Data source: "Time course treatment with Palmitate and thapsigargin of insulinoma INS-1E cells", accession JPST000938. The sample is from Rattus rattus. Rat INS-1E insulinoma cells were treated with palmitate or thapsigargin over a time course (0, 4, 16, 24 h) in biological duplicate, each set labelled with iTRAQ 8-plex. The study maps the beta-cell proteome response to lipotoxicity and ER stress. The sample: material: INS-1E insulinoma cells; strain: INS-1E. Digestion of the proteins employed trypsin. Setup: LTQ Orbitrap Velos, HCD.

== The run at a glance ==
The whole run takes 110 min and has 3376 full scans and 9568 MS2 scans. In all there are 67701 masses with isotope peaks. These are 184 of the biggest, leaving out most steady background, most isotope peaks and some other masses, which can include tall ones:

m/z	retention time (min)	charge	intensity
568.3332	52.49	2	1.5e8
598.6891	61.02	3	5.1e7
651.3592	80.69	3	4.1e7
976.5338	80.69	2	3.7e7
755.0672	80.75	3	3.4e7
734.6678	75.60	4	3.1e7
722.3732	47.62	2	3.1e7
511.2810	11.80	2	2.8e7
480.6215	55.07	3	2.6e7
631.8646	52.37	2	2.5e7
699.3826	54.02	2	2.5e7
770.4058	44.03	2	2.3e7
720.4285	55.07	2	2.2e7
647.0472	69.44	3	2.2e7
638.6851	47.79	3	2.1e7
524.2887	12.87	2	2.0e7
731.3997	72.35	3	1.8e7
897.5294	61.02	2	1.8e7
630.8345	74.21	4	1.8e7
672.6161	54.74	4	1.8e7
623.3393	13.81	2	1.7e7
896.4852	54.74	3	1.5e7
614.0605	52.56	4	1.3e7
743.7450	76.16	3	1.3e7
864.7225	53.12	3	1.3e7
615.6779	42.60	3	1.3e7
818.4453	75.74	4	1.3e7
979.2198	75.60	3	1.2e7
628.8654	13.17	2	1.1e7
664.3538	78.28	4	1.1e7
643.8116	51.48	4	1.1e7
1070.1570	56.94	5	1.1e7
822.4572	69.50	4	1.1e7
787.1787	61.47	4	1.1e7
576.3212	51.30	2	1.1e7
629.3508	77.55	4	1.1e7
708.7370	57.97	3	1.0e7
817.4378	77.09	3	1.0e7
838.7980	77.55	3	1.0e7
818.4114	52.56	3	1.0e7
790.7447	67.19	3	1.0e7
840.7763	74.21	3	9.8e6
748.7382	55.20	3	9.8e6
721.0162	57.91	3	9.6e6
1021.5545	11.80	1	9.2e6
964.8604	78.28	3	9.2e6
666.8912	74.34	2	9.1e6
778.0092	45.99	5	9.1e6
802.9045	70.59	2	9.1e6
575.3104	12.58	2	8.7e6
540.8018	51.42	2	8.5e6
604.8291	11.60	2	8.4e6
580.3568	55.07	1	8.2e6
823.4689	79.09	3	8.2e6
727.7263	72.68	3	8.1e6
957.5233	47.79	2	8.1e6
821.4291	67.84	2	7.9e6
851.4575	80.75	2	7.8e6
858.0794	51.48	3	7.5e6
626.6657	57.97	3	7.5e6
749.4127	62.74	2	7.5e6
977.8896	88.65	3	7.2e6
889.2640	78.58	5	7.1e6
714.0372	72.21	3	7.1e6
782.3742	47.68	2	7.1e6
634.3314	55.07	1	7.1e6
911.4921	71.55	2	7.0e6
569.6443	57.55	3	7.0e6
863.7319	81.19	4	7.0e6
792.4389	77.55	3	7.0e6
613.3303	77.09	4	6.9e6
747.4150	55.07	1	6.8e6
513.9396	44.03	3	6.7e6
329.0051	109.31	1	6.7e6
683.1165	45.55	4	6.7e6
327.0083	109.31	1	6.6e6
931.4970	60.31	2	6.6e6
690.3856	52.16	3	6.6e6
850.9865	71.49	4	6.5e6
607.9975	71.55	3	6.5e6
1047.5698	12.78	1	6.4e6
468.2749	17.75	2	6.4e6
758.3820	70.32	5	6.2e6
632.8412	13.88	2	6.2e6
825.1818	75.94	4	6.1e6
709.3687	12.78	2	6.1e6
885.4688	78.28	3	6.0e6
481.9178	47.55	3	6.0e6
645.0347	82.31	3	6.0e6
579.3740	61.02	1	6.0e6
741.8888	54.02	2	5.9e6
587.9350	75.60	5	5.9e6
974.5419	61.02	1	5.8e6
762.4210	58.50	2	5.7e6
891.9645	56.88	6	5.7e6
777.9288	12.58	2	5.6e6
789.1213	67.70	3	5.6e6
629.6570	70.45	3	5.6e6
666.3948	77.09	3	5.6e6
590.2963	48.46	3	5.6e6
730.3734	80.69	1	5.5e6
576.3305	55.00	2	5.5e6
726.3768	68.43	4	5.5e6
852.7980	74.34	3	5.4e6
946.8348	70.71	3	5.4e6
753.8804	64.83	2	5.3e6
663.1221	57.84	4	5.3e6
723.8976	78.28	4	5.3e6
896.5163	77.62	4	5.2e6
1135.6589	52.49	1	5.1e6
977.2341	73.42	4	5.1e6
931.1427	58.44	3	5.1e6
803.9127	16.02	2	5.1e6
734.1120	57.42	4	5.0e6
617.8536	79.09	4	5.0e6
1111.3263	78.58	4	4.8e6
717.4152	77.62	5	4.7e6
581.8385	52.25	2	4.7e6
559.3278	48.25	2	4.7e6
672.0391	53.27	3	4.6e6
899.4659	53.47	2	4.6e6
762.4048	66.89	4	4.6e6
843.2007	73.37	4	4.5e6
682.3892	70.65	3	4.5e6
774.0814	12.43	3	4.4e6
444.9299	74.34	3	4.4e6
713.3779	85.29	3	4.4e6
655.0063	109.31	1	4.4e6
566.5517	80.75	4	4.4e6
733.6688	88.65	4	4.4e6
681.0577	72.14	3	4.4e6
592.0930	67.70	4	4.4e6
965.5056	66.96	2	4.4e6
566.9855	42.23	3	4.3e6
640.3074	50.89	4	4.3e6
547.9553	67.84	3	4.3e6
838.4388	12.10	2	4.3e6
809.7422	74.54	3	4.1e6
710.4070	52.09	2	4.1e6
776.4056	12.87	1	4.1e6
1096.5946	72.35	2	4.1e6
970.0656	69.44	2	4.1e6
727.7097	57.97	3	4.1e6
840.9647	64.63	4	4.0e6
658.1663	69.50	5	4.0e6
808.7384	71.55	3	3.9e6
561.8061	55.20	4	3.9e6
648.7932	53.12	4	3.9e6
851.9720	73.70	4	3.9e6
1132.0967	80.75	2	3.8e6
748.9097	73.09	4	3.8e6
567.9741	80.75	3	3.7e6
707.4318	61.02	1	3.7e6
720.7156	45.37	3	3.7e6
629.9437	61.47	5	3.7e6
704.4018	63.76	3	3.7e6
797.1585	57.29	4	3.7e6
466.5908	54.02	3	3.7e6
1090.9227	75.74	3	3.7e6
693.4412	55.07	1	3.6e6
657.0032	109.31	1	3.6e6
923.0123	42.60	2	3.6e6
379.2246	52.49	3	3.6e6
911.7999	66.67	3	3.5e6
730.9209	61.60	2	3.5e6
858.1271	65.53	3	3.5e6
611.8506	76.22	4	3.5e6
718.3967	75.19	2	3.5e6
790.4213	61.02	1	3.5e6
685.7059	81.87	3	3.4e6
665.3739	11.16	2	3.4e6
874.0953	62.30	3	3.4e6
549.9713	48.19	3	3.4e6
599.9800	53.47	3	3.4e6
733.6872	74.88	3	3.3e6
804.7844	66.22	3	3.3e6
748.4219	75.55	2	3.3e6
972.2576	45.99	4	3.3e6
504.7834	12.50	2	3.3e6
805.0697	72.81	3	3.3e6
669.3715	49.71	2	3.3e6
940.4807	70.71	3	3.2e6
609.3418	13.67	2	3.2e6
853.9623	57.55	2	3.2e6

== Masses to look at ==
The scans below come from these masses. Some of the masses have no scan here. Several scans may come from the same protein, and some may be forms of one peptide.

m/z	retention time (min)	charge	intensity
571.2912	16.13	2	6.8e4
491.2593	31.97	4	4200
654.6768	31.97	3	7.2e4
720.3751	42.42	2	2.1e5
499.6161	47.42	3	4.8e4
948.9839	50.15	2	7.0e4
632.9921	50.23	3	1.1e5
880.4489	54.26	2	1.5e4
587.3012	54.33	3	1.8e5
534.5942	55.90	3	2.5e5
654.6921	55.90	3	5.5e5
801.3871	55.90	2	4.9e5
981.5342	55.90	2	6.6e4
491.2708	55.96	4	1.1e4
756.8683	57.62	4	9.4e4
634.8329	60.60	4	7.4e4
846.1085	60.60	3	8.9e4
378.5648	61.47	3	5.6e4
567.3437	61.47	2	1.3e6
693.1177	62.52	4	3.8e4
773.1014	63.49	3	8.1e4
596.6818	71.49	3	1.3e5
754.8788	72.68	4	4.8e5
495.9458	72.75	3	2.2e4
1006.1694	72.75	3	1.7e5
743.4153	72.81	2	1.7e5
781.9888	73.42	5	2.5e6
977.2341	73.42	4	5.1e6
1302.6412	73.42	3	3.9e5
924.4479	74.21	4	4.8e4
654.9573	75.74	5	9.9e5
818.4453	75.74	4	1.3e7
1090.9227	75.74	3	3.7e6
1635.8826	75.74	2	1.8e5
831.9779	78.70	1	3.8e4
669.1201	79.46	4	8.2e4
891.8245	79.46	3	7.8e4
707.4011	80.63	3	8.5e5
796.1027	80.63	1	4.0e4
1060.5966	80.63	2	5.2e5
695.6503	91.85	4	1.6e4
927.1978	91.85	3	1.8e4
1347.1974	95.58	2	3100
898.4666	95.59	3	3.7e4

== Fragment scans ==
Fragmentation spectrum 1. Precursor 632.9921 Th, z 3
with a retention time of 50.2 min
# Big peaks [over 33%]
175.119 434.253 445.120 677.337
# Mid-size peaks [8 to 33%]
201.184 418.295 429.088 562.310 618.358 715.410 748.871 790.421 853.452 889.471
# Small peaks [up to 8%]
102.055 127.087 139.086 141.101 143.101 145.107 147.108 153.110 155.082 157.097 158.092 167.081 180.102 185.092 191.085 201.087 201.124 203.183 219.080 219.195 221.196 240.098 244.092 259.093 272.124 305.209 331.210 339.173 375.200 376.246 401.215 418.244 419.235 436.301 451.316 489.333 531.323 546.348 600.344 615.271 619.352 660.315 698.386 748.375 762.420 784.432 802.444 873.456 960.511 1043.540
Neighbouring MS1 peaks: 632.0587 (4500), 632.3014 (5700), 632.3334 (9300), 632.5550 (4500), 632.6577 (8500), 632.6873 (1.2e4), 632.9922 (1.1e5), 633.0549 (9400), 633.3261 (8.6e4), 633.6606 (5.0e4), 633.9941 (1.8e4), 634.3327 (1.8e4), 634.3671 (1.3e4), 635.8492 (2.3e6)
Peptide matches: {"(itraq8)-EQDIM(ox)ASSPSLSGVR": "very strong, 99%"}
Protein: DNA primase large subunit (Prim2, O89044, Rattus norvegicus)
Peak identities: 102.06 imm. E; 157.10 int GV; 158.09 y1-NH3; 167.08 int SP-H2O; 175.12 y1; 185.09 int SP; 191.09 int M(ox)A-CO; 201.12 int SL; 219.08 int M(ox)A; 244.09 int QD; 272.12 int SSP; 305.21 cleaved tag; 331.21 y3; 401.22 y4-NH3; 418.24 y4; 434.25 b1; 531.32 y5; 562.31 b2; 600.34 y6-H2O; 618.36 y6; 619.35 y6 13C; 660.32 b3-NH3; 677.34 b3; 698.39 y7-NH3; 715.41 y7; 762.42 a4; 784.43 y8-H2O; 790.42 b4; 802.44 y8; 873.46 b5-CH4SO; 889.47 y9; 960.51 y10; 1043.54 y11-CH4SO

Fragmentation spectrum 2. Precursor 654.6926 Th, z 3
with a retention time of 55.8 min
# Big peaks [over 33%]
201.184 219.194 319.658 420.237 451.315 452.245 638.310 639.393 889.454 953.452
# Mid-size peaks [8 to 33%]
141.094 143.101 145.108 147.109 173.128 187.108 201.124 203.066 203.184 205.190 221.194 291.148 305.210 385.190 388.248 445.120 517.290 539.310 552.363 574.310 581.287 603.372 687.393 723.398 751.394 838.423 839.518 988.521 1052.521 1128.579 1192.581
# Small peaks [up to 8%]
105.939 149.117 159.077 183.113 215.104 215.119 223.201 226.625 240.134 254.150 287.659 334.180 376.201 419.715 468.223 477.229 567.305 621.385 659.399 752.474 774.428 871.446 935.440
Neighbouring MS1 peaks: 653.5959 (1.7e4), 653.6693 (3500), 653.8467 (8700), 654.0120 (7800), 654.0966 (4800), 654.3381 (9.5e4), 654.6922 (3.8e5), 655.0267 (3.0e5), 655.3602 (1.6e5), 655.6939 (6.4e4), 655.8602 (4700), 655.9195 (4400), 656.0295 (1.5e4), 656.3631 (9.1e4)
Peptide matches: {"(itraq8)-M(ox)EGLSDVASISTK(itraq8)": "very strong, 99%"}
Protein: StAR-related lipid transfer protein 4 (Stard4, D3Z9I9, Rattus norvegicus)
Peak identities: 305.21 cleaved tag; 451.32 y1; 452.25 b1; 517.29 b2-CH4SO; 552.36 y2; 574.31 b3-CH4SO; 581.29 b2; 621.39 y3-H2O; 638.31 b3; 639.39 y3; 687.39 b4-CH4SO; 723.40 a4; 751.39 b4; 752.47 y4; 774.43 b5-CH4SO; 838.42 b5; 839.52 y5; 889.45 b6-CH4SO; 935.44 b6-H2O; 953.45 b6; 988.52 b7-CH4SO; 1052.52 b7; 1192.58 b9-H2O

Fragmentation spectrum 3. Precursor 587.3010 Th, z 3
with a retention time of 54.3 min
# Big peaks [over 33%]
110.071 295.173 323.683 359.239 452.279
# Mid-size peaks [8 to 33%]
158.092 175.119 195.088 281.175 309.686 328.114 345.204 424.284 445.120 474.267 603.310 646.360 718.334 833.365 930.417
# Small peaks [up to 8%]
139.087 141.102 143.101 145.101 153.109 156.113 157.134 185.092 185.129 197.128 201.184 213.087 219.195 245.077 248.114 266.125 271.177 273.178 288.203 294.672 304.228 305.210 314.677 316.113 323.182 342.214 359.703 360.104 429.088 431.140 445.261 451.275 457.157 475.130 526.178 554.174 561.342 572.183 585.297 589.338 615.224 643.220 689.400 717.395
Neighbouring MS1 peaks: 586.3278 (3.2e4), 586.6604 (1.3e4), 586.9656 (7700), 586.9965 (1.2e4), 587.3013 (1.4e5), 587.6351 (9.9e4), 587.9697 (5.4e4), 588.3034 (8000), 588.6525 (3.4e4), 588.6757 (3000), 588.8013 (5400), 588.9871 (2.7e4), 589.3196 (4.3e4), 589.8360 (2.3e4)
Peptide matches: {"(itraq8)-FHGALPDDEDALR": "very strong, 99%"}
Protein: Dystonin (Dst, A0A8I5ZQD4, Rattus norvegicus)
Peak identities: 110.07 imm. H; 157.13 int AL-CO; 158.09 y1-NH3; 175.12 y1; 185.09 int PD-CO; 185.13 int AL; 195.09 int HG; 213.09 int PD; 245.08 int DE; 266.13 int HGA; 271.18 y2-NH3; 288.20 y2; 295.17 b2++; 305.21 cleaved tag; 314.68 b3-H2O++; 316.11 int EDA; 323.68 b3++; 328.11 int PDD; 342.21 y3-NH3; 359.24 y3; 360.10 int DDE; 424.28 a1; 431.14 int DEDA; 452.28 b1; 457.16 int PDDE; 474.27 y4; 475.13 int DDED; 561.34 a2; 572.18 int PDDED; 585.30 y5-H2O; 589.34 b2; 603.31 y5; 643.22 int PDDEDA; 646.36 b3; 689.40 a4; 717.40 b4; 718.33 y6; 833.37 y7; 930.42 y8

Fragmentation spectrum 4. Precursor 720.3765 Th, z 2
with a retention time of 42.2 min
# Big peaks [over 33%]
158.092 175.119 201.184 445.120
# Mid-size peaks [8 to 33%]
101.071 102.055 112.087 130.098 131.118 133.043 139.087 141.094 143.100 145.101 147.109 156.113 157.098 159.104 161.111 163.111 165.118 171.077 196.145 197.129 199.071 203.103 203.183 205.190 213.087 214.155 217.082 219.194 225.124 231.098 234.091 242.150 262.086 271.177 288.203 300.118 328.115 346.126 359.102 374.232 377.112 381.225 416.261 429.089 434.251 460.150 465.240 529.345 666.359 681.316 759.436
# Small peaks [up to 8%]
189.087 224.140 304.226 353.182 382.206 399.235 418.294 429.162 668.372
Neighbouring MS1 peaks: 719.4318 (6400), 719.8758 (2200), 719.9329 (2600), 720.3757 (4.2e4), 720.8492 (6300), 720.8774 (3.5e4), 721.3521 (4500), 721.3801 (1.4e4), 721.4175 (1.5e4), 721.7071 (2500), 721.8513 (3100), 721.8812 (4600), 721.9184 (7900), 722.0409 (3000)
Peptide matches: {"(itraq8)-C(cam)TDTELQLR": "very strong, 99%"}
Protein: Phosphatidylinositol 3,4,5-trisphosphate-dependent Rac exchanger 1 protein (Prex1, A0A8I6GLR6, Rattus norvegicus)
Peak identities: 101.07 imm. Q; 102.06 imm. E; 112.09 imm. R-NH3; 133.04 imm. C(cam); 158.09 y1-NH3; 175.12 y1; 271.18 y2-NH3; 288.20 y2; 328.12 int DTE-H2O; 346.13 int DTE; 399.24 y3-NH3; 416.26 y3; 465.24 b1; 529.35 y4; 681.32 b3; 759.44 y6

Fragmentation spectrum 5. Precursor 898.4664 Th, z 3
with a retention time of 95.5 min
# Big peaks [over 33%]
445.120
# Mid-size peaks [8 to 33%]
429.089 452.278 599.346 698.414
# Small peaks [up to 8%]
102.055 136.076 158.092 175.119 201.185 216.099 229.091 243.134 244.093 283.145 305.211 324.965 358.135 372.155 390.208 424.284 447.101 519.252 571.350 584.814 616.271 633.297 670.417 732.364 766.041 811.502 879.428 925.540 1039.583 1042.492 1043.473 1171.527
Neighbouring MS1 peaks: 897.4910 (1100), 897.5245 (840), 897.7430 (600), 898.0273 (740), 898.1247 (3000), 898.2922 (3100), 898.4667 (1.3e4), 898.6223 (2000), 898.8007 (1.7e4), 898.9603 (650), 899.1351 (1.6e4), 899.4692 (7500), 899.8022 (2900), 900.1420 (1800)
Peptide matches: {"(itraq8)-FFVLNNEAGLLEYFVNEQSR": "very strong, 99%"}
Protein: Oxysterol-binding protein (Osbpl11, A6IRL8, Rattus norvegicus)
Peak identities: 102.06 imm. E; 136.08 imm. Y; 158.09 y1-NH3; 175.12 y1; 305.21 cleaved tag; 358.14 int NNE; 372.16 int NEQ; 390.21 y3; 424.28 a1; 452.28 b1; 519.25 y4; 571.35 a2; 599.35 b2; 616.27 y5-NH3; 633.30 y5; 670.42 a3; 698.41 b3; 732.36 y6; 811.50 b4; 879.43 y7; 925.54 b5; 1039.58 b6; 1042.49 y8; 1171.53 y9

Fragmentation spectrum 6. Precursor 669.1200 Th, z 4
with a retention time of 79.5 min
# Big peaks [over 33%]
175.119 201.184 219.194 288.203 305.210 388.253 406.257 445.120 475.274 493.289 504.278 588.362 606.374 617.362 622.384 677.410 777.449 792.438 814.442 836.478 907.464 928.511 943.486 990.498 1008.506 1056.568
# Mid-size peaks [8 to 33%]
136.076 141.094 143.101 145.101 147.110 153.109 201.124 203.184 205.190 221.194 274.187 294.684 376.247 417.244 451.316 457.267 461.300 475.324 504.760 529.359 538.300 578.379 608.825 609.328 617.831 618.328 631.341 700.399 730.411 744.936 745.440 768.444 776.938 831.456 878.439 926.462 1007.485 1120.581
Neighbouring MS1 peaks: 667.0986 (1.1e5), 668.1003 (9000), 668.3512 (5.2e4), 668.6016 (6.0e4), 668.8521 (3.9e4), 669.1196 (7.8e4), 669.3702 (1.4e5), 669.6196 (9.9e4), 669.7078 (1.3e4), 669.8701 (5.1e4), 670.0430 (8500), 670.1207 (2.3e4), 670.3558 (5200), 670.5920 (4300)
Peptide matches: {"(itraq8)-TSLADDTLK(itraq8)LENM(ox)LSELR": "very strong, 99%"}
Protein: Dystonin (Dst, A0A8I5ZQD4, Rattus norvegicus)
Peak identities: 175.12 y1; 201.12 int SL; 288.20 y2; 305.21 cleaved tag; 406.26 b1; 417.24 y3; 475.27 b2-H2O; 493.29 b2; 504.28 y4; 578.38 a3; 588.36 b3-H2O; 606.37 b3; 617.36 y5; 677.41 b4; 700.40 y6-CH4SO; 744.94 y10-CH4SO++; 745.44 y10-CH4SO++ 13C; 768.44 b9-H2O++; 776.94 y10++; 777.45 b9++; 792.44 b5; 814.44 y7-CH4SO; 878.44 y7; 907.46 b6; 943.49 y8-CH4SO; 990.50 b7-H2O; 1007.49 y8; 1008.51 b7; 1056.57 y9-CH4SO; 1120.58 y9

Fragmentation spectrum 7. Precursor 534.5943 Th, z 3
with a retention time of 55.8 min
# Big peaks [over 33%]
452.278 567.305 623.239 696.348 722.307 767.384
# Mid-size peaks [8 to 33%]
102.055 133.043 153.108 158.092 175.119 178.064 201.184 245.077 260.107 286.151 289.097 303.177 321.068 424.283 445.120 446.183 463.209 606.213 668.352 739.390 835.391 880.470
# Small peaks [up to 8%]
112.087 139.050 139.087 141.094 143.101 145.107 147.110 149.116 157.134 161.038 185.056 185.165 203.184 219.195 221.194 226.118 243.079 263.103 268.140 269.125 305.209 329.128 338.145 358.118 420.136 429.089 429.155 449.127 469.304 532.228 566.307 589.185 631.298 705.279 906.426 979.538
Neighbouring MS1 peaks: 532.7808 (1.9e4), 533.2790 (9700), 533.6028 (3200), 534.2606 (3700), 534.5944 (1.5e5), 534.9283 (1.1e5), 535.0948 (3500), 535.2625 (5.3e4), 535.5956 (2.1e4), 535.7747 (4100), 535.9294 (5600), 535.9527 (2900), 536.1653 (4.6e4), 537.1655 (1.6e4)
Peptide matches: {"(itraq8)-FDEAIVC(cam)C(cam)QR": "very strong, 99%"}
Protein: G-protein-signaling modulator 1 (Gpsm1, Q9R080, Rattus norvegicus)
Peak identities: 102.06 imm. E; 112.09 imm. R-NH3; 133.04 imm. C(cam); 158.09 y1-NH3; 175.12 y1; 245.08 int DE; 260.11 int VC(cam); 286.15 y2-NH3; 289.10 int C(cam)Q; 303.18 y2; 305.21 cleaved tag; 321.07 int C(cam)C(cam); 420.14 int VC(cam)C(cam); 424.28 a1; 446.18 y3-NH3; 449.13 int C(cam)C(cam)Q; 452.28 b1; 463.21 y3; 567.31 b2; 606.21 y4-NH3; 623.24 y4; 668.35 a3; 696.35 b3; 705.28 y5-NH3; 722.31 y5; 739.39 a4; 767.38 b4; 835.39 y6; 880.47 b5; 906.43 y7; 979.54 b6

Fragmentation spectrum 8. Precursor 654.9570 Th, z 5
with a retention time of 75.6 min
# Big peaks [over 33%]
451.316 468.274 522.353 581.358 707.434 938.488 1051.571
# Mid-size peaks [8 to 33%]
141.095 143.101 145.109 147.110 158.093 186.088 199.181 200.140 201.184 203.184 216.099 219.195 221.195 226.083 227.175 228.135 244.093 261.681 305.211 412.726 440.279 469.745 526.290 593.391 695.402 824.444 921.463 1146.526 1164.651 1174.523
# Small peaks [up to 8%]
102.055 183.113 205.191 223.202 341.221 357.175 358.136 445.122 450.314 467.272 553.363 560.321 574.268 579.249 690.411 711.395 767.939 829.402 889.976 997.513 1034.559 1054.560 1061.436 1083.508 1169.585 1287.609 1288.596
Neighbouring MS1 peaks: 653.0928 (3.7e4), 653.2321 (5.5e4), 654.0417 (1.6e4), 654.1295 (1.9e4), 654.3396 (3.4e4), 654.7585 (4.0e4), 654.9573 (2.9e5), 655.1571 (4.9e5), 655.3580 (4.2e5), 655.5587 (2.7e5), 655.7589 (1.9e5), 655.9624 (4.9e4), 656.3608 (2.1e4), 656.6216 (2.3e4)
Peptide matches: {"(itraq8)-YINENLIINTDELGRDC(cam)LINAAK(itraq8)": "very strong, 99%"}
Protein: T-complex protein 1 subunit alpha (Tcp1, P28480, Rattus norvegicus)
Peak identities: 102.06 imm. E; 158.09 int NA-CO; 186.09 int NA; 199.18 int LI-CO; 200.14 int IN-CO; 216.10 int NT; 226.08 int NE-H2O; 227.18 int LI; 228.14 int IN; 244.09 int NE; 261.68 y2++; 305.21 cleaved tag; 341.22 int NLI; 357.18 int INE; 358.14 int NEN; 440.28 a1; 451.32 y1; 468.27 b1; 522.35 y2; 553.36 a2; 581.36 b2; 593.39 y3; 690.41 y4-NH3; 695.40 b3; 707.43 y4; 711.40 y10++; 767.94 y11++; 824.44 b4; 889.98 y13++; 921.46 b5-NH3; 938.49 b5; 997.51 y15++; 1051.57 b6; 1164.65 b7; 1169.59 b17++

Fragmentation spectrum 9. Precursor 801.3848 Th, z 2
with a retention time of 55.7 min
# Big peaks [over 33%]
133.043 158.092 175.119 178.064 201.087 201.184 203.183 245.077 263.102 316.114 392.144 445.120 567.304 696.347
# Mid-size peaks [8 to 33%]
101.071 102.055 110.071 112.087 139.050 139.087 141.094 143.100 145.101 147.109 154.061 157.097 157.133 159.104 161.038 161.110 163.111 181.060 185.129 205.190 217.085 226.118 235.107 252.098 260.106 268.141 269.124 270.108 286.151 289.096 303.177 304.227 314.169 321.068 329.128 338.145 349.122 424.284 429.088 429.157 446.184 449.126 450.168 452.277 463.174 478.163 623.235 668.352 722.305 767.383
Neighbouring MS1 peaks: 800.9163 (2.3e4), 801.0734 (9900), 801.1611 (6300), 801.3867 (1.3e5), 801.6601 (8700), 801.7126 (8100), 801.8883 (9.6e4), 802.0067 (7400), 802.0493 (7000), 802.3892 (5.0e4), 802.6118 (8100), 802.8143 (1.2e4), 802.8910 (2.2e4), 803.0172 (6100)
Same neutral mass as scan 7, in a different charge state and at about the same time. The peaks in common include that scan's b1, b2, b3, b4, y1, y2, y4 and y5.
Peptide matches: {"(itraq8)-FDEAIVC(cam)C(cam)QR": "very strong, 99%"}
Protein: G-protein-signaling modulator 1 (Gpsm1, Q9R080, Rattus norvegicus)
Peak identities: 101.07 imm. Q; 102.06 imm. E; 112.09 imm. R-NH3; 133.04 imm. C(cam); 158.09 y1-NH3; 175.12 y1; 286.15 y2-NH3; 303.18 y2; 314.17 int EAI; 316.11 int DEA; 424.28 a1; 446.18 y3-NH3; 449.13 int C(cam)C(cam)Q; 452.28 b1; 567.30 b2; 623.24 y4; 668.35 a3; 696.35 b3; 722.31 y5; 767.38 b4

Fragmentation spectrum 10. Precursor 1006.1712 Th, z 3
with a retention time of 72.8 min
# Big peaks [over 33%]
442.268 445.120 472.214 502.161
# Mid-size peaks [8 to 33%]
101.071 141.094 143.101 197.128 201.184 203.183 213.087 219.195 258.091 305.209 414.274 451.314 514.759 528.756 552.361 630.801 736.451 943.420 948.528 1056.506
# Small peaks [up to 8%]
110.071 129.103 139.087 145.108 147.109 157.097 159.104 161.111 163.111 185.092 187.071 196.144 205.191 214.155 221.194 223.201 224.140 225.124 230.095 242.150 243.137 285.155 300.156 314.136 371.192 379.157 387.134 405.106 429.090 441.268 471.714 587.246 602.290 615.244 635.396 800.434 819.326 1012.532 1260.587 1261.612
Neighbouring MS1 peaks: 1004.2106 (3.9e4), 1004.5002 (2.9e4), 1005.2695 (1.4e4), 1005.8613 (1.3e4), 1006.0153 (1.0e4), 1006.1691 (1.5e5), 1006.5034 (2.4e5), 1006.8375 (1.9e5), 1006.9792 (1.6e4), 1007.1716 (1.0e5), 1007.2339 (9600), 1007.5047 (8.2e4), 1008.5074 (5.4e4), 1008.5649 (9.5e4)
Peptide matches: {"(itraq8)-HPC(cam)EDIFGVQLEGAFPDTM(ox)TK(itraq8)": "strong, 90%"}
Protein: tRNA-dihydrouridine(47) synthase [NAD(P)(+)] (Dus3l, M0RAY0, Rattus norvegicus)
Peak identities: 101.07 imm. Q; 110.07 imm. H; 129.10 int GV-CO; 157.10 int GV; 185.09 int PD-CO; 187.07 int EG; 213.09 int PD; 214.16 int QL-CO; 225.12 int LE-H2O; 230.10 int PC(cam)-CO; 242.15 int QL; 243.14 int LE; 258.09 int PC(cam); 285.16 int GVQ; 300.16 int LEG; 305.21 cleaved tag; 314.14 int PDT; 371.19 int QLE; 387.13 int PC(cam)E; 405.11 int C(cam)ED; 414.27 a1; 442.27 b1; 451.31 y1; 472.21 b5++; 502.16 int PC(cam)ED; 528.76 b6++; 552.36 y2; 602.29 b7++; 615.24 int PC(cam)EDI; 630.80 b8++; 635.40 y3-CH4SO; 736.45 y4-CH4SO; 800.43 y4; 943.42 b5; 948.53 y6-CH4SO; 1012.53 y6; 1056.51 b6; 1260.59 b8

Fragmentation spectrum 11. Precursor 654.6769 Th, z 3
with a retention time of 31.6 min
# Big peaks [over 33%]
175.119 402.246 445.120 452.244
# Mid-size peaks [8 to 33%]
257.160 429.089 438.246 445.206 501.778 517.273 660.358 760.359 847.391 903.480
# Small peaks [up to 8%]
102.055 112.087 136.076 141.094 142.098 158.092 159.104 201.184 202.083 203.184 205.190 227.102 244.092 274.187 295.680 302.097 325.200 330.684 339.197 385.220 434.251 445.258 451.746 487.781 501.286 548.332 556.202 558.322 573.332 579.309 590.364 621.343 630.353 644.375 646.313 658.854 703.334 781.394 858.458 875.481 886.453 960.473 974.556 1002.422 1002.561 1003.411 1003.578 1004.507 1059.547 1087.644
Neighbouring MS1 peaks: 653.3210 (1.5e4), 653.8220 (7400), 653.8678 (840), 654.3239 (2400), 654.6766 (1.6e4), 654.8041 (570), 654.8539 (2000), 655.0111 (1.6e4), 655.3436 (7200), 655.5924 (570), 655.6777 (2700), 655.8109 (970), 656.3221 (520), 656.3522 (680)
Peptide matches: {"(itraq8)-ERSPEVLSGGEDGAVR": "very strong, 99%"}
Protein: THO complex subunit 6 homolog (Thoc6, Q6AY87, Rattus norvegicus)
Peak identities: 102.06 imm. E; 112.09 imm. R-NH3; 158.09 y1-NH3; 175.12 y1; 202.08 int SGG; 227.10 int PE; 244.09 int GGE; 257.16 y2-NH3; 274.19 y2; 295.68 b2++; 302.10 int GED; 330.68 b3-NH3++; 339.20 b3++; 385.22 y4-NH3; 402.25 y4; 434.25 b1; 452.24 b5++; 501.78 b6++; 517.27 y5; 558.32 b7++; 573.33 b2-NH3; 590.36 b2; 621.34 b9-H2O++; 630.35 b9++; 646.31 y6; 658.85 b10++; 660.36 b3-NH3; 703.33 y7; 760.36 y8; 847.39 y9; 875.48 a5; 886.45 b5-NH3; 903.48 b5; 960.47 y10; 974.56 a6; 1002.56 b6; 1003.58 b6 13C; 1059.55 y11

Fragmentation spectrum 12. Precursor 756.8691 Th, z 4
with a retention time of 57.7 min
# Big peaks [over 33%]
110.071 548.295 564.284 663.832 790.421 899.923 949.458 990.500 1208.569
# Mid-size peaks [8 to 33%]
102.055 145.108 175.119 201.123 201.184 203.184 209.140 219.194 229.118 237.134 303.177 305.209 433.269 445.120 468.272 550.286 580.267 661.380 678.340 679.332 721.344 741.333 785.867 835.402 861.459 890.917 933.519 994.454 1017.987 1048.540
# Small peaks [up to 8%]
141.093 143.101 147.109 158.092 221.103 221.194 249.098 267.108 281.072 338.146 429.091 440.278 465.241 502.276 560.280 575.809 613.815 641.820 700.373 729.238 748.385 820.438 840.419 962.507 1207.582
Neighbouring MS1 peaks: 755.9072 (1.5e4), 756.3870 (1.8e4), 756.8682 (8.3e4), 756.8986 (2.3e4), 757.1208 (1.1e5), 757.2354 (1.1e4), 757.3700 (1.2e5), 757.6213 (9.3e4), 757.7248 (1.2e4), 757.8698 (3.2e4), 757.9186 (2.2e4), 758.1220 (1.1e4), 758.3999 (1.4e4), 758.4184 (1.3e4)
Peptide matches: {"(itraq8)-QDLEAEHVEVEDTTLNRC(cam)ATSFR": "very strong, 99%"}
Protein: BolA-like protein 2 (Bola2, D4A9P7, Rattus norvegicus)
Peak identities: 102.06 imm. E; 110.07 imm. H; 158.09 y1-NH3; 175.12 y1; 201.12 int DL-CO; 209.14 int HV-CO; 229.12 int DL; 237.13 int HV; 249.10 int EH-H2O; 267.11 int EH; 305.21 cleaved tag; 338.15 int AEH; 433.27 b1; 465.24 int HVEV; 548.30 b2; 564.28 b7++; 613.82 b8++; 661.38 b3; 663.83 y11++; 678.34 b9++; 721.34 y12++; 741.33 y6; 785.87 y13++; 790.42 b4; 835.40 y14++; 861.46 b5; 890.92 y15-H2O++; 899.92 y15++; 949.46 y16++; 962.51 a6; 990.50 b6; 994.45 y8-NH3; 1017.99 y17++; 1208.57 y10-NH3

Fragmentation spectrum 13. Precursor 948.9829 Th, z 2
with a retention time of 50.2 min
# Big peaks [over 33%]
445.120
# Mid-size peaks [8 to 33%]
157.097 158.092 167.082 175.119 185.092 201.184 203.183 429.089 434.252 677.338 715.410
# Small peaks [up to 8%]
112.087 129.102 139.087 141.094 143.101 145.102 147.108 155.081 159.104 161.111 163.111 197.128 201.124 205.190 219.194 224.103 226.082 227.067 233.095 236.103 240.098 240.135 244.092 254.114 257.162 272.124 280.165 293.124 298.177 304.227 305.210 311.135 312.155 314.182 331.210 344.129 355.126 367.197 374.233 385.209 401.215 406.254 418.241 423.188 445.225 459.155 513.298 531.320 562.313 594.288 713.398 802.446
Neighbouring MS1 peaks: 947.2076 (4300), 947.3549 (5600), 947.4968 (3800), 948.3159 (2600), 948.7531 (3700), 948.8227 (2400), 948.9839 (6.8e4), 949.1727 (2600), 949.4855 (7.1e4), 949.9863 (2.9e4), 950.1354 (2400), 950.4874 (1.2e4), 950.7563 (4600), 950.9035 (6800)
The same neutral mass as scan 1, in a different charge state and at about the same time. Recurring here: scan 1's b2, b3, y1, y3, y4, y5, y7 and y8.
Peptide matches: {"(itraq8)-EQDIM(ox)ASSPSLSGVR": "very strong, 99%"}
Protein: DNA primase large subunit (Prim2, O89044, Rattus norvegicus)
Peak identities: 112.09 imm. R-NH3; 158.09 y1-NH3; 175.12 y1; 254.11 int SSP-H2O; 257.16 y2-NH3; 272.12 int SSP; 280.17 int PSL-H2O; 298.18 int PSL; 305.21 cleaved tag; 314.18 y3-NH3; 331.21 y3; 385.21 int SPSL; 401.22 y4-NH3; 406.25 a1; 418.24 y4; 434.25 b1; 513.30 y5-H2O; 531.32 y5; 562.31 b2; 677.34 b3; 715.41 y7; 802.45 y8

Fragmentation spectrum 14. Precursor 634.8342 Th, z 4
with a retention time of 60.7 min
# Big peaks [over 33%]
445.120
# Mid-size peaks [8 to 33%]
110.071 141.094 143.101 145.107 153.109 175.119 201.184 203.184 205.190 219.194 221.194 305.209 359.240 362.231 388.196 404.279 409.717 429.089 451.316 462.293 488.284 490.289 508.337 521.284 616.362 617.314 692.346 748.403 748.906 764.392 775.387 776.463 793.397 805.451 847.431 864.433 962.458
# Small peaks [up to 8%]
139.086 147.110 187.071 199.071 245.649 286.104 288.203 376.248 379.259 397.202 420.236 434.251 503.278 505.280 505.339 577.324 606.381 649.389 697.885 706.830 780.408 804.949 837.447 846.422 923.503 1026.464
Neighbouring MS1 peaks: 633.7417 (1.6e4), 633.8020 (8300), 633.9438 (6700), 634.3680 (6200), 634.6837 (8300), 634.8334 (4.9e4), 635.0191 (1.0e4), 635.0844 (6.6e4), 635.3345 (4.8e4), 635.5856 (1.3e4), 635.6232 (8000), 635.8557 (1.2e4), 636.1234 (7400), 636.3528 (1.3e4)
Peptide matches: {"(itraq8)-GQSDTAITK(itraq8)DM(ox)FEEALR": "very strong, 99%"}
Protein: DNA replication licensing factor MCM4 (Mcm4, A6JSR9, Rattus norvegicus)
Peak identities: 175.12 y1; 288.20 y2; 305.21 cleaved tag; 359.24 y3; 362.23 b1; 462.29 a2; 488.28 y4; 490.29 b2; 577.32 b3; 617.31 y5; 649.39 int TK(itraq8)D; 692.35 b4; 748.40 y10-CH4SO++; 748.91 y10-CH4SO++ 13C; 764.39 y6; 775.39 b5-H2O; 780.41 y10++; 793.40 b5; 804.95 b10-NH3++; 805.45 b10-NH3++ 13C; 846.42 b6-H2O; 847.43 y7-CH4SO; 864.43 b6; 962.46 y8-CH4SO; 1026.46 y8

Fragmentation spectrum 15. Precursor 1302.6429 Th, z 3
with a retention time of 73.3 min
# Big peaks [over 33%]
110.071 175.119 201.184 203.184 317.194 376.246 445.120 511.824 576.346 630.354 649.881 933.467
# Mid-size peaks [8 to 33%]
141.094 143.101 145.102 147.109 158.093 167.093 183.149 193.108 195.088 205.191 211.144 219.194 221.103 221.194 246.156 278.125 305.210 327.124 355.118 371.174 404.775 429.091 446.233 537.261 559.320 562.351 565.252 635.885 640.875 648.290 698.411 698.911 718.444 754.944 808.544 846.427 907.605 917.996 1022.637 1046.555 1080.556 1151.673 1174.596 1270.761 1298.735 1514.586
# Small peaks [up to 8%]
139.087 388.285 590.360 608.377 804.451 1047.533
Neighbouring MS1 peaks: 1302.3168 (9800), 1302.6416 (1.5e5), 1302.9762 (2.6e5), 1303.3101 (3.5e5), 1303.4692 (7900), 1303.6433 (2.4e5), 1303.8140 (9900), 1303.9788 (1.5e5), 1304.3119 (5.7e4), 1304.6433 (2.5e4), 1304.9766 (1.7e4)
Peptide matches: {"(itraq8)-AK(itraq8)VDEFPLC(cam)GHM(ox)VSDEYEQLSSEALEAAR": "very strong, 99%"}
Protein: Large ribosomal subunit protein uL16 (Rpl10, Q6PDV7, Rattus norvegicus)
Peak identities: 110.07 imm. H; 158.09 y1-NH3; 167.09 int GH-CO; 175.12 y1; 183.15 int PL-CO; 195.09 int GH; 211.14 int PL; 246.16 y2; 305.21 cleaved tag; 317.19 y3; 355.12 int C(cam)GH; 371.17 int PLC(cam); 376.25 b1; 404.78 b2++; 446.23 y4; 511.82 b4++; 559.32 y5; 565.25 int PLC(cam)GH; 576.35 b5++; 630.35 y6; 640.88 b6-H2O++; 649.88 b6++; 698.41 b7++; 698.91 b7++ 13C; 754.94 b8++; 808.54 b2; 846.43 y8; 907.61 b3; 933.47 y9; 1022.64 b4; 1046.56 y10; 1151.67 b5; 1174.60 y11; 1270.76 a6; 1298.74 b6

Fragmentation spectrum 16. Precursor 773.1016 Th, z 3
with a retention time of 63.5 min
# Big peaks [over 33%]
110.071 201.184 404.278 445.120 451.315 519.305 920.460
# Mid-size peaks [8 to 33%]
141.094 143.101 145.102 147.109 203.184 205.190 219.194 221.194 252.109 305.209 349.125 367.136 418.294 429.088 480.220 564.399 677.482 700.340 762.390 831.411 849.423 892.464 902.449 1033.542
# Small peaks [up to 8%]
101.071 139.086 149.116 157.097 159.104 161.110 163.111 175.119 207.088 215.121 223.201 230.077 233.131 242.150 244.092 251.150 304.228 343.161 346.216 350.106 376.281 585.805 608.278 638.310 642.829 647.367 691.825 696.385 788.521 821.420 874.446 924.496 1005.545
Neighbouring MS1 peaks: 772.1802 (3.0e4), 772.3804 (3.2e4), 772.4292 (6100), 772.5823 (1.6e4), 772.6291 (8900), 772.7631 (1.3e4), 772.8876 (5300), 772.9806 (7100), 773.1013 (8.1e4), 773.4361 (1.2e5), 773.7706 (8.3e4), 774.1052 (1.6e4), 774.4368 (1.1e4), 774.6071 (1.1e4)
Peptide matches: {"(itraq8)-VDQDSALHNDLQILK(itraq8)": "very strong, 99%"}
Protein: E2 ubiquitin-conjugating enzyme (Ube2q1, F7FI50, Rattus norvegicus)
Peak identities: 101.07 imm. Q; 110.07 imm. H; 230.08 int ND; 242.15 int LQ; 244.09 int DQ; 251.15 int LH; 252.11 int HN; 305.21 cleaved tag; 343.16 int NDL; 367.14 int HND; 376.28 a1; 404.28 b1; 451.32 y1; 480.22 int LHND; 519.31 b2; 564.40 y2; 585.81 b8++; 642.83 b9++; 647.37 b3; 677.48 y3; 691.83 b10-NH3++; 700.34 b10++; 762.39 b4; 788.52 y4-NH3; 821.42 a5; 831.41 b5-H2O; 849.42 b5; 892.46 a6; 902.45 b6-H2O; 920.46 b6; 1005.55 a7; 1033.54 b7

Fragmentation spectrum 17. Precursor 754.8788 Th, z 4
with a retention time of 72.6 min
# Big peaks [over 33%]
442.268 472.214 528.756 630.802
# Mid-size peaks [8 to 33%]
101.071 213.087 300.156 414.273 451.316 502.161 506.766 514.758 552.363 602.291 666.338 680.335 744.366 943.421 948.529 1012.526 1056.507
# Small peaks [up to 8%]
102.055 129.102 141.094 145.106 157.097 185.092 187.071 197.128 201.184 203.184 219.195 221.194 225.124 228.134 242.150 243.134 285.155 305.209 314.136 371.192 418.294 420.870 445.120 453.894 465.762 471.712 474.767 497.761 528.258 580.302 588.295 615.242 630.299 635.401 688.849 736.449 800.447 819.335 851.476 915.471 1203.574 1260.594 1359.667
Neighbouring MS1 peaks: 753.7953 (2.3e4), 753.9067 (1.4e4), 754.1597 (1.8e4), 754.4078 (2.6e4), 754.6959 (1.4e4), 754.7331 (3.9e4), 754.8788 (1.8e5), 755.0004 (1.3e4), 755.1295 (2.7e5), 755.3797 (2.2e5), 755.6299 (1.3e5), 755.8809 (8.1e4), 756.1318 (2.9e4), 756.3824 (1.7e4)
The same neutral mass as scan 10, at another charge and at about the same time. The peaks in common include that scan's b6++, b7++, b8, b8++, y1, y2, y4 and y6.
Peptide matches: {"(itraq8)-HPC(cam)EDIFGVQLEGAFPDTM(ox)TK(itraq8)": "very strong, 99%"}
Protein: tRNA-dihydrouridine(47) synthase [NAD(P)(+)] (Dus3l, M0RAY0, Rattus norvegicus)
Peak identities: 101.07 imm. Q; 102.06 imm. E; 129.10 int GV-CO; 157.10 int GV; 185.09 int PD-CO; 187.07 int EG; 213.09 int PD; 225.12 int LE-H2O; 228.13 int VQ; 242.15 int QL; 243.13 int LE; 285.16 int GVQ; 300.16 int LEG; 305.21 cleaved tag; 314.14 int PDT; 371.19 int QLE; 414.27 a1; 442.27 b1; 451.32 y1; 472.21 b5++; 474.77 y6-CH4SO++; 497.76 y6-H2O++; 502.16 int PC(cam)ED; 506.77 y6++; 528.76 b6++; 552.36 y2; 580.30 y7++; 602.29 b7++; 615.24 int PC(cam)EDI; 630.80 b8++; 635.40 y3-CH4SO; 680.34 b9++; 736.45 y4-CH4SO; 744.37 b10++; 800.45 y4; 851.48 y5-CH4SO; 915.47 y5; 943.42 b5; 948.53 y6-CH4SO; 1012.53 y6; 1056.51 b6; 1203.57 b7; 1260.59 b8; 1359.67 b9

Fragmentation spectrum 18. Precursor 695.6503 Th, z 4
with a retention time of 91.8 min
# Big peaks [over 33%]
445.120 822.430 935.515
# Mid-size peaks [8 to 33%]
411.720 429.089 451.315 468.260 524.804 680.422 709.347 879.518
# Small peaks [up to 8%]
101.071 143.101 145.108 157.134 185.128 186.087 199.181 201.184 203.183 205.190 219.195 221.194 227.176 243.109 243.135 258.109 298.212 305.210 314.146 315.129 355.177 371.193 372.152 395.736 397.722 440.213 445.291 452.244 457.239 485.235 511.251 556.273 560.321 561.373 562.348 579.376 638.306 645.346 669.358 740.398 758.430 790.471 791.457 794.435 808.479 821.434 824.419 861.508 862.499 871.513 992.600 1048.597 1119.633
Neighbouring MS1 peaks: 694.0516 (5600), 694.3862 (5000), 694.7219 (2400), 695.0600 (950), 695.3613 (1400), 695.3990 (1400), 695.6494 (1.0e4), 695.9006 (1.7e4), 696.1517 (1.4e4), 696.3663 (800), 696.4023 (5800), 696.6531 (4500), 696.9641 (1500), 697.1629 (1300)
Peptide matches: {"(itraq8)-M(ox)ADAIILAIAGGQELLAQTQK(itraq8)": "very strong, 99%"}
Protein: Protein transport protein Sec31A (Sec31a, Q9Z2Q1, Rattus norvegicus)
Peak identities: 101.07 imm. Q; 157.13 int AI-CO; 185.13 int AI; 186.09 int GQ; 199.18 int II-CO; 227.18 int II; 243.11 int GGQ; 243.14 int EL; 258.11 int QE; 298.21 int AII; 305.21 cleaved tag; 314.15 int AGGQ; 315.13 int GQE; 371.19 int QEL; 372.15 int GGQE; 395.74 y4-H2O++; 451.32 y1; 452.24 b1; 562.35 y2-NH3; 579.38 y2; 638.31 b3; 645.35 b4-CH4SO; 680.42 y3; 709.35 b4; 758.43 b5-CH4SO; 790.47 y4-H2O; 791.46 y4-NH3; 794.44 a5; 808.48 y4; 822.43 b5; 861.51 y5-H2O; 862.50 y5-H2O 13C; 871.51 b6-CH4SO; 879.52 y5; 935.52 b6; 992.60 y6; 1048.60 b7; 1119.63 b8

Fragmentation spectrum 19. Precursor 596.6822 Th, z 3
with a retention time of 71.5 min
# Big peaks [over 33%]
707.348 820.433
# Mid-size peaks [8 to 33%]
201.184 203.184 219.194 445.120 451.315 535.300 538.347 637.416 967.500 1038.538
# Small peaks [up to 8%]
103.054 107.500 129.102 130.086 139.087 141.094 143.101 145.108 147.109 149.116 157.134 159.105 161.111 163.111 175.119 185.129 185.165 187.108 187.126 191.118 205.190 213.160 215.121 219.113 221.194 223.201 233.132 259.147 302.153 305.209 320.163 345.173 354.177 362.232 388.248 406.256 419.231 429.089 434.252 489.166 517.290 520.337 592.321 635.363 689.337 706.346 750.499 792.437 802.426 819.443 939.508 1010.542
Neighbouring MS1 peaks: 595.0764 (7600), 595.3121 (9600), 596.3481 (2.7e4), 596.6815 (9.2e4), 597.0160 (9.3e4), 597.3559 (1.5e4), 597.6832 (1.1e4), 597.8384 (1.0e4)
Peptide matches: {"(itraq8)-TEGDIFAIVSK(itraq8)": "very strong, 99%"}
Protein: Activating signal cointegrator 1 complex subunit 3 (Ascc3, F1LPQ2, Rattus norvegicus)
Peak identities: 157.13 int AI-CO; 185.13 int AI; 185.17 int IV-CO; 187.11 int VS; 191.12 int FA-CO; 213.16 int IV; 219.11 int FA; 305.21 cleaved tag; 406.26 b1; 451.32 y1; 517.29 b2-H2O; 520.34 y2-H2O; 535.30 b2; 538.35 y2; 592.32 b3; 637.42 y3; 689.34 b4-H2O; 707.35 b4; 750.50 y4; 792.44 a5; 802.43 b5-H2O; 820.43 b5; 939.51 a6; 967.50 b6; 1010.54 a7; 1038.54 b7

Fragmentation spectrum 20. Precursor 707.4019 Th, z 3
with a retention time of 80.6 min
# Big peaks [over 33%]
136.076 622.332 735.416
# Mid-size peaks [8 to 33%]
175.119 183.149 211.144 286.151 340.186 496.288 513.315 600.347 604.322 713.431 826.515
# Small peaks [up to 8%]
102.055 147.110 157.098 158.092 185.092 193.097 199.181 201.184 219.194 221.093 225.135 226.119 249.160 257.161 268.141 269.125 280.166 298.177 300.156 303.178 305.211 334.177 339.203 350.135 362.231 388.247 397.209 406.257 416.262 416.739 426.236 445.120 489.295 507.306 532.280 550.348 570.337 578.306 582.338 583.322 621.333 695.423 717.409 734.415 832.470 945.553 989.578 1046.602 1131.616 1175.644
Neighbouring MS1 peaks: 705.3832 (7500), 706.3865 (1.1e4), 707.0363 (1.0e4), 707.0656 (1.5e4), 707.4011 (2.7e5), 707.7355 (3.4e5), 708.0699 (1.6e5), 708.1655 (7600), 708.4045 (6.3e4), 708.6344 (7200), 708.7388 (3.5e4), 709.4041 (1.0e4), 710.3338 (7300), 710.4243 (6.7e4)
Peptide matches: {"(itraq8)-TTDIPLEGYLLSPIQR": "very strong, 99%"}
Protein: Phosphatidylinositol 3,4,5-trisphosphate-dependent Rac exchanger 1 protein (Prex1, A0A8I6GLR6, Rattus norvegicus)
Peak identities: 102.06 imm. E; 136.08 imm. Y; 157.10 int SP-CO; 158.09 y1-NH3; 175.12 y1; 183.15 int IP-CO; 185.09 int SP; 193.10 int GY-CO; 211.14 int IP; 221.09 int GY; 257.16 y4++; 280.17 int LSP-H2O; 286.15 y2-NH3; 298.18 int LSP; 300.16 int LEG; 303.18 y2; 305.21 cleaved tag; 334.18 int GYL; 339.20 int PIQ; 340.19 int PLE; 350.14 int EGY; 397.21 int PLEG; 406.26 b1; 416.26 y3; 426.24 int SPIQ; 489.30 b2-H2O; 496.29 y4-NH3; 507.31 b2; 513.32 y4; 582.34 y5-H2O; 583.32 y5-NH3; 600.35 y5; 604.32 b3-H2O; 622.33 b3; 695.42 y6-H2O; 713.43 y6; 717.41 b4-H2O; 735.42 b4; 826.52 y7; 832.47 b5; 945.55 b6; 989.58 y8; 1046.60 y9; 1131.62 b8; 1175.64 y10

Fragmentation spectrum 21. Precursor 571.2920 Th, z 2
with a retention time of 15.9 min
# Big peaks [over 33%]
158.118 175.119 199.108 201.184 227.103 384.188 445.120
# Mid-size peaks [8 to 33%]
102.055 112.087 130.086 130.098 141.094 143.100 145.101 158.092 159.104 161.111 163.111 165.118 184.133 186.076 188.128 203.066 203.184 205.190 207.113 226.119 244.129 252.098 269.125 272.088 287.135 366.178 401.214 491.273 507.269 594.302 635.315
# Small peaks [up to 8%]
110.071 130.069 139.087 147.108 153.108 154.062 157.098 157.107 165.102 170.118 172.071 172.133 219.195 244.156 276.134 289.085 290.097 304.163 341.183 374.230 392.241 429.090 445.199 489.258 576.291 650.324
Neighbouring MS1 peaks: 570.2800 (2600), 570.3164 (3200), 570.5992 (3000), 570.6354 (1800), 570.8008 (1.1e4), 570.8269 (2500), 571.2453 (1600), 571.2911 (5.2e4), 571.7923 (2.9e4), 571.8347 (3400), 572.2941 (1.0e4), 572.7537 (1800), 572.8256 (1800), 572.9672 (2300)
Peptide matches: {"(itraq8)-SDSFPER": "strong, 90%"}
Protein: Negative elongation factor E (Nelfe, A0A8J8XR86, Rattus norvegicus)
Peak identities: 102.06 imm. E; 112.09 imm. R-NH3; 157.11 y1-H2O; 158.09 y1-NH3; 175.12 y1; 287.14 y2-NH3; 304.16 y2; 384.19 y3-NH3; 392.24 b1; 401.21 y3; 489.26 b2-H2O; 507.27 b2; 576.29 b3-H2O; 594.30 b3; 635.32 y5

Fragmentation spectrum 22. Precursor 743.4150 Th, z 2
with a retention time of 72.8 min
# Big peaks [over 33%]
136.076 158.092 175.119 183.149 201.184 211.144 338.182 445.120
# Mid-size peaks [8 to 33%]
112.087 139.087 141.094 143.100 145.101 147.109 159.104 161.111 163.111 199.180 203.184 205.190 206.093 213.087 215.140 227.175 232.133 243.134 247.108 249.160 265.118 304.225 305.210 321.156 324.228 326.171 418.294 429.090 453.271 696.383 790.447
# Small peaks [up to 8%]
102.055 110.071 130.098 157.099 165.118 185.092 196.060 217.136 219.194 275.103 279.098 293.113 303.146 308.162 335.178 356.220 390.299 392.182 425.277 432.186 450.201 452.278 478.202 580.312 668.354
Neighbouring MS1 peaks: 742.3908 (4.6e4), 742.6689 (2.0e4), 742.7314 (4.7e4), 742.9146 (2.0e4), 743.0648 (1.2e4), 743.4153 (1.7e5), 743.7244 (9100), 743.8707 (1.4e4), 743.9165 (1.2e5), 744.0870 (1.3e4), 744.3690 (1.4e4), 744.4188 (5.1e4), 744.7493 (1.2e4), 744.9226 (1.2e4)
Peptide matches: {"(itraq8)-LYDPLLEYR": "very strong, 99%"}
Protein: Phosphatidylinositol-3,5-bisphosphate 3-phosphatase MTMR2 (Mtmr2, A6JN73, Rattus norvegicus)
Peak identities: 102.06 imm. E; 112.09 imm. R-NH3; 136.08 imm. Y; 158.09 y1-NH3; 175.12 y1; 305.21 cleaved tag; 321.16 y2-NH3; 324.23 int PLL; 326.17 int DPL; 338.18 y2; 356.22 int LLE; 390.30 a1; 418.29 b1; 450.20 y3-NH3; 453.27 int PLLE; 580.31 y4; 696.38 b3; 790.45 y6

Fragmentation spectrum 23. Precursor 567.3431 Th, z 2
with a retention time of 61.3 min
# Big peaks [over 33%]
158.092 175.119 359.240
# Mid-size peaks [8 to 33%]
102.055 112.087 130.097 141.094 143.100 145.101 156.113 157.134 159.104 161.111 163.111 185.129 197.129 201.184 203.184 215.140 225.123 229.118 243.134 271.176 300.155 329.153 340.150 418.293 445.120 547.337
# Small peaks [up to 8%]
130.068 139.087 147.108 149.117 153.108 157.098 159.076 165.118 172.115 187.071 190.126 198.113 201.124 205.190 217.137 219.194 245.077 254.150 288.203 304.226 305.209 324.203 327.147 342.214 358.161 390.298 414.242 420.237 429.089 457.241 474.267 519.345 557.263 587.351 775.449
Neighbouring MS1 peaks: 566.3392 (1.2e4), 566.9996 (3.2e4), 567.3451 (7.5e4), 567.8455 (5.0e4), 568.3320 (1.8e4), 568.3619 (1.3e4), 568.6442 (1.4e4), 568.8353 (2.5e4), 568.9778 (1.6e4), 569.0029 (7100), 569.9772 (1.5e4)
Peptide matches: {"(itraq8)-LELDALR": "strong, 95%"}
Protein: Transcription factor MafG (Mafg, Q76MX4, Rattus norvegicus)
Peak identities: 102.06 imm. E; 112.09 imm. R-NH3; 157.13 int AL-CO; 158.09 y1-NH3; 159.08 int DA-CO; 175.12 y1; 185.13 int AL; 187.07 int DA; 201.12 int LD-CO; 215.14 int EL-CO; 225.12 int EL-H2O; 229.12 int LD; 243.13 int EL; 271.18 y2-NH3; 288.20 y2; 300.16 int LDA; 305.21 cleaved tag; 340.15 int ELD-H2O; 342.21 y3-NH3; 358.16 int ELD; 359.24 y3; 390.30 a1; 418.29 b1; 457.24 y4-NH3; 474.27 y4; 519.35 a2; 547.34 b2; 587.35 y5; 775.45 b4

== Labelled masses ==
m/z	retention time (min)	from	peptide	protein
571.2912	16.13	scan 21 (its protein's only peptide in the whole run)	(itraq8)-SDSFPER	Nelfe (rests on one peptide)
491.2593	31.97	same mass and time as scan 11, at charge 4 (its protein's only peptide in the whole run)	(itraq8)-ERSPEVLSGGEDGAVR	Thoc6 (rests on one peptide)
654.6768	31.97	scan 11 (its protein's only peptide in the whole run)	(itraq8)-ERSPEVLSGGEDGAVR	Thoc6 (rests on one peptide)
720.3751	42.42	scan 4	(itraq8)-C(cam)TDTELQLR	Prex1
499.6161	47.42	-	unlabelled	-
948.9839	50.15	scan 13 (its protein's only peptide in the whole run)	(itraq8)-EQDIM(ox)ASSPSLSGVR	Prim2 (rests on one peptide)
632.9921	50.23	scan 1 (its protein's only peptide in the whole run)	(itraq8)-EQDIM(ox)ASSPSLSGVR	Prim2 (rests on one peptide)
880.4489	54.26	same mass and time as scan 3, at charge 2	(itraq8)-FHGALPDDEDALR	Dst
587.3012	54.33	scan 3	(itraq8)-FHGALPDDEDALR	Dst
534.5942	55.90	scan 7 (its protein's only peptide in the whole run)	(itraq8)-FDEAIVC(cam)C(cam)QR	Gpsm1 (rests on one peptide)
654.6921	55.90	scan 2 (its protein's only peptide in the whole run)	(itraq8)-M(ox)EGLSDVASISTK(itraq8)	Stard4 (rests on one peptide)
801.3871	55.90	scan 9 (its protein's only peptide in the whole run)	(itraq8)-FDEAIVC(cam)C(cam)QR	Gpsm1 (rests on one peptide)
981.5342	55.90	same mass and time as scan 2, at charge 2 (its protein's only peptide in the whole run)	(itraq8)-M(ox)EGLSDVASISTK(itraq8)	Stard4 (rests on one peptide)
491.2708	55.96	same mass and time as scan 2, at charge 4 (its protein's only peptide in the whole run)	(itraq8)-M(ox)EGLSDVASISTK(itraq8)	Stard4 (rests on one peptide)
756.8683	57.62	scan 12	(itraq8)-QDLEAEHVEVEDTTLNRC(cam)ATSFR	Bola2
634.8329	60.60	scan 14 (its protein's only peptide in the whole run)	(itraq8)-GQSDTAITK(itraq8)DM(ox)FEEALR	Mcm4 (rests on one peptide)
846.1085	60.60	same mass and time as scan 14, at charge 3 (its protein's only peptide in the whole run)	(itraq8)-GQSDTAITK(itraq8)DM(ox)FEEALR	Mcm4 (rests on one peptide)
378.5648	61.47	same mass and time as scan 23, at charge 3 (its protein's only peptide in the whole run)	(itraq8)-LELDALR	Mafg (rests on one peptide)
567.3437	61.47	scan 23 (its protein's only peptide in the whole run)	(itraq8)-LELDALR	Mafg (rests on one peptide)
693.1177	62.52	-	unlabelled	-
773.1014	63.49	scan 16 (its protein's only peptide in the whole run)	(itraq8)-VDQDSALHNDLQILK(itraq8)	Ube2q1 (rests on one peptide)
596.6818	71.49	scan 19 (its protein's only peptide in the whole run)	(itraq8)-TEGDIFAIVSK(itraq8)	Ascc3 (rests on one peptide)
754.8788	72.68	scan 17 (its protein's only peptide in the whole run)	(itraq8)-HPC(cam)EDIFGVQLEGAFPDTM(ox)TK(itraq8)	Dus3l (rests on one peptide)
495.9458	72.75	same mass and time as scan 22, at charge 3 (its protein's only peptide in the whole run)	(itraq8)-LYDPLLEYR	Mtmr2 (rests on one peptide)
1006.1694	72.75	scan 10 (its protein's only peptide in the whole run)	(itraq8)-HPC(cam)EDIFGVQLEGAFPDTM(ox)TK(itraq8)	Dus3l (rests on one peptide)
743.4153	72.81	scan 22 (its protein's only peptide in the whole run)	(itraq8)-LYDPLLEYR	Mtmr2 (rests on one peptide)
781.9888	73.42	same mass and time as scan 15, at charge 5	(itraq8)-AK(itraq8)VDEFPLC(cam)GHM(ox)VSDEYEQLSSEALEAAR	Rpl10
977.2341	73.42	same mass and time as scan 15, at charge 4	(itraq8)-AK(itraq8)VDEFPLC(cam)GHM(ox)VSDEYEQLSSEALEAAR	Rpl10
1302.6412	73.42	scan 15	(itraq8)-AK(itraq8)VDEFPLC(cam)GHM(ox)VSDEYEQLSSEALEAAR	Rpl10
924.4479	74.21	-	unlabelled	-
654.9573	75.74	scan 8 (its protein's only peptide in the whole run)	(itraq8)-YINENLIINTDELGRDC(cam)LINAAK(itraq8)	Tcp1 (rests on one peptide)
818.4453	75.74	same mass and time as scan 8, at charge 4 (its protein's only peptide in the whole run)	(itraq8)-YINENLIINTDELGRDC(cam)LINAAK(itraq8)	Tcp1 (rests on one peptide)
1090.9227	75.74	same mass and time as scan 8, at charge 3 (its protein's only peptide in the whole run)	(itraq8)-YINENLIINTDELGRDC(cam)LINAAK(itraq8)	Tcp1 (rests on one peptide)
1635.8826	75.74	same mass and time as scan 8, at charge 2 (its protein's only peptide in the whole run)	(itraq8)-YINENLIINTDELGRDC(cam)LINAAK(itraq8)	Tcp1 (rests on one peptide)
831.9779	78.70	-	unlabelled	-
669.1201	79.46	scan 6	(itraq8)-TSLADDTLK(itraq8)LENM(ox)LSELR	Dst
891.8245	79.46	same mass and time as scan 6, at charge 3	(itraq8)-TSLADDTLK(itraq8)LENM(ox)LSELR	Dst
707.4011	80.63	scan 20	(itraq8)-TTDIPLEGYLLSPIQR	Prex1
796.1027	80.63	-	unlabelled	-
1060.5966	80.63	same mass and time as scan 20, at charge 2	(itraq8)-TTDIPLEGYLLSPIQR	Prex1
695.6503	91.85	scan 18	(itraq8)-M(ox)ADAIILAIAGGQELLAQTQK(itraq8)	Sec31a
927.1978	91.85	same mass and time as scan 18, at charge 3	(itraq8)-M(ox)ADAIILAIAGGQELLAQTQK(itraq8)	Sec31a
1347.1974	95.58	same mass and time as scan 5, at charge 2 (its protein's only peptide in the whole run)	(itraq8)-FFVLNNEAGLLEYFVNEQSR	Osbpl11 (rests on one peptide)
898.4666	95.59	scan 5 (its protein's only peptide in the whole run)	(itraq8)-FFVLNNEAGLLEYFVNEQSR	Osbpl11 (rests on one peptide)

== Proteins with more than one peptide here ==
- Scans 3 and 6: 2 peptides of Dystonin (Dst, A0A8I5ZQD4, Rattus norvegicus). These scans cover residues 6868-6885 and 7040-7052 of its 7701 residues.
- Scans 4 and 20: 2 peptides of Phosphatidylinositol 3,4,5-trisphosphate-dependent Rac exchanger 1 protein (Prex1, A0A8I6GLR6, Rattus norvegicus). These scans cover residues 178-193 and 1301-1309 of its 1646 residues.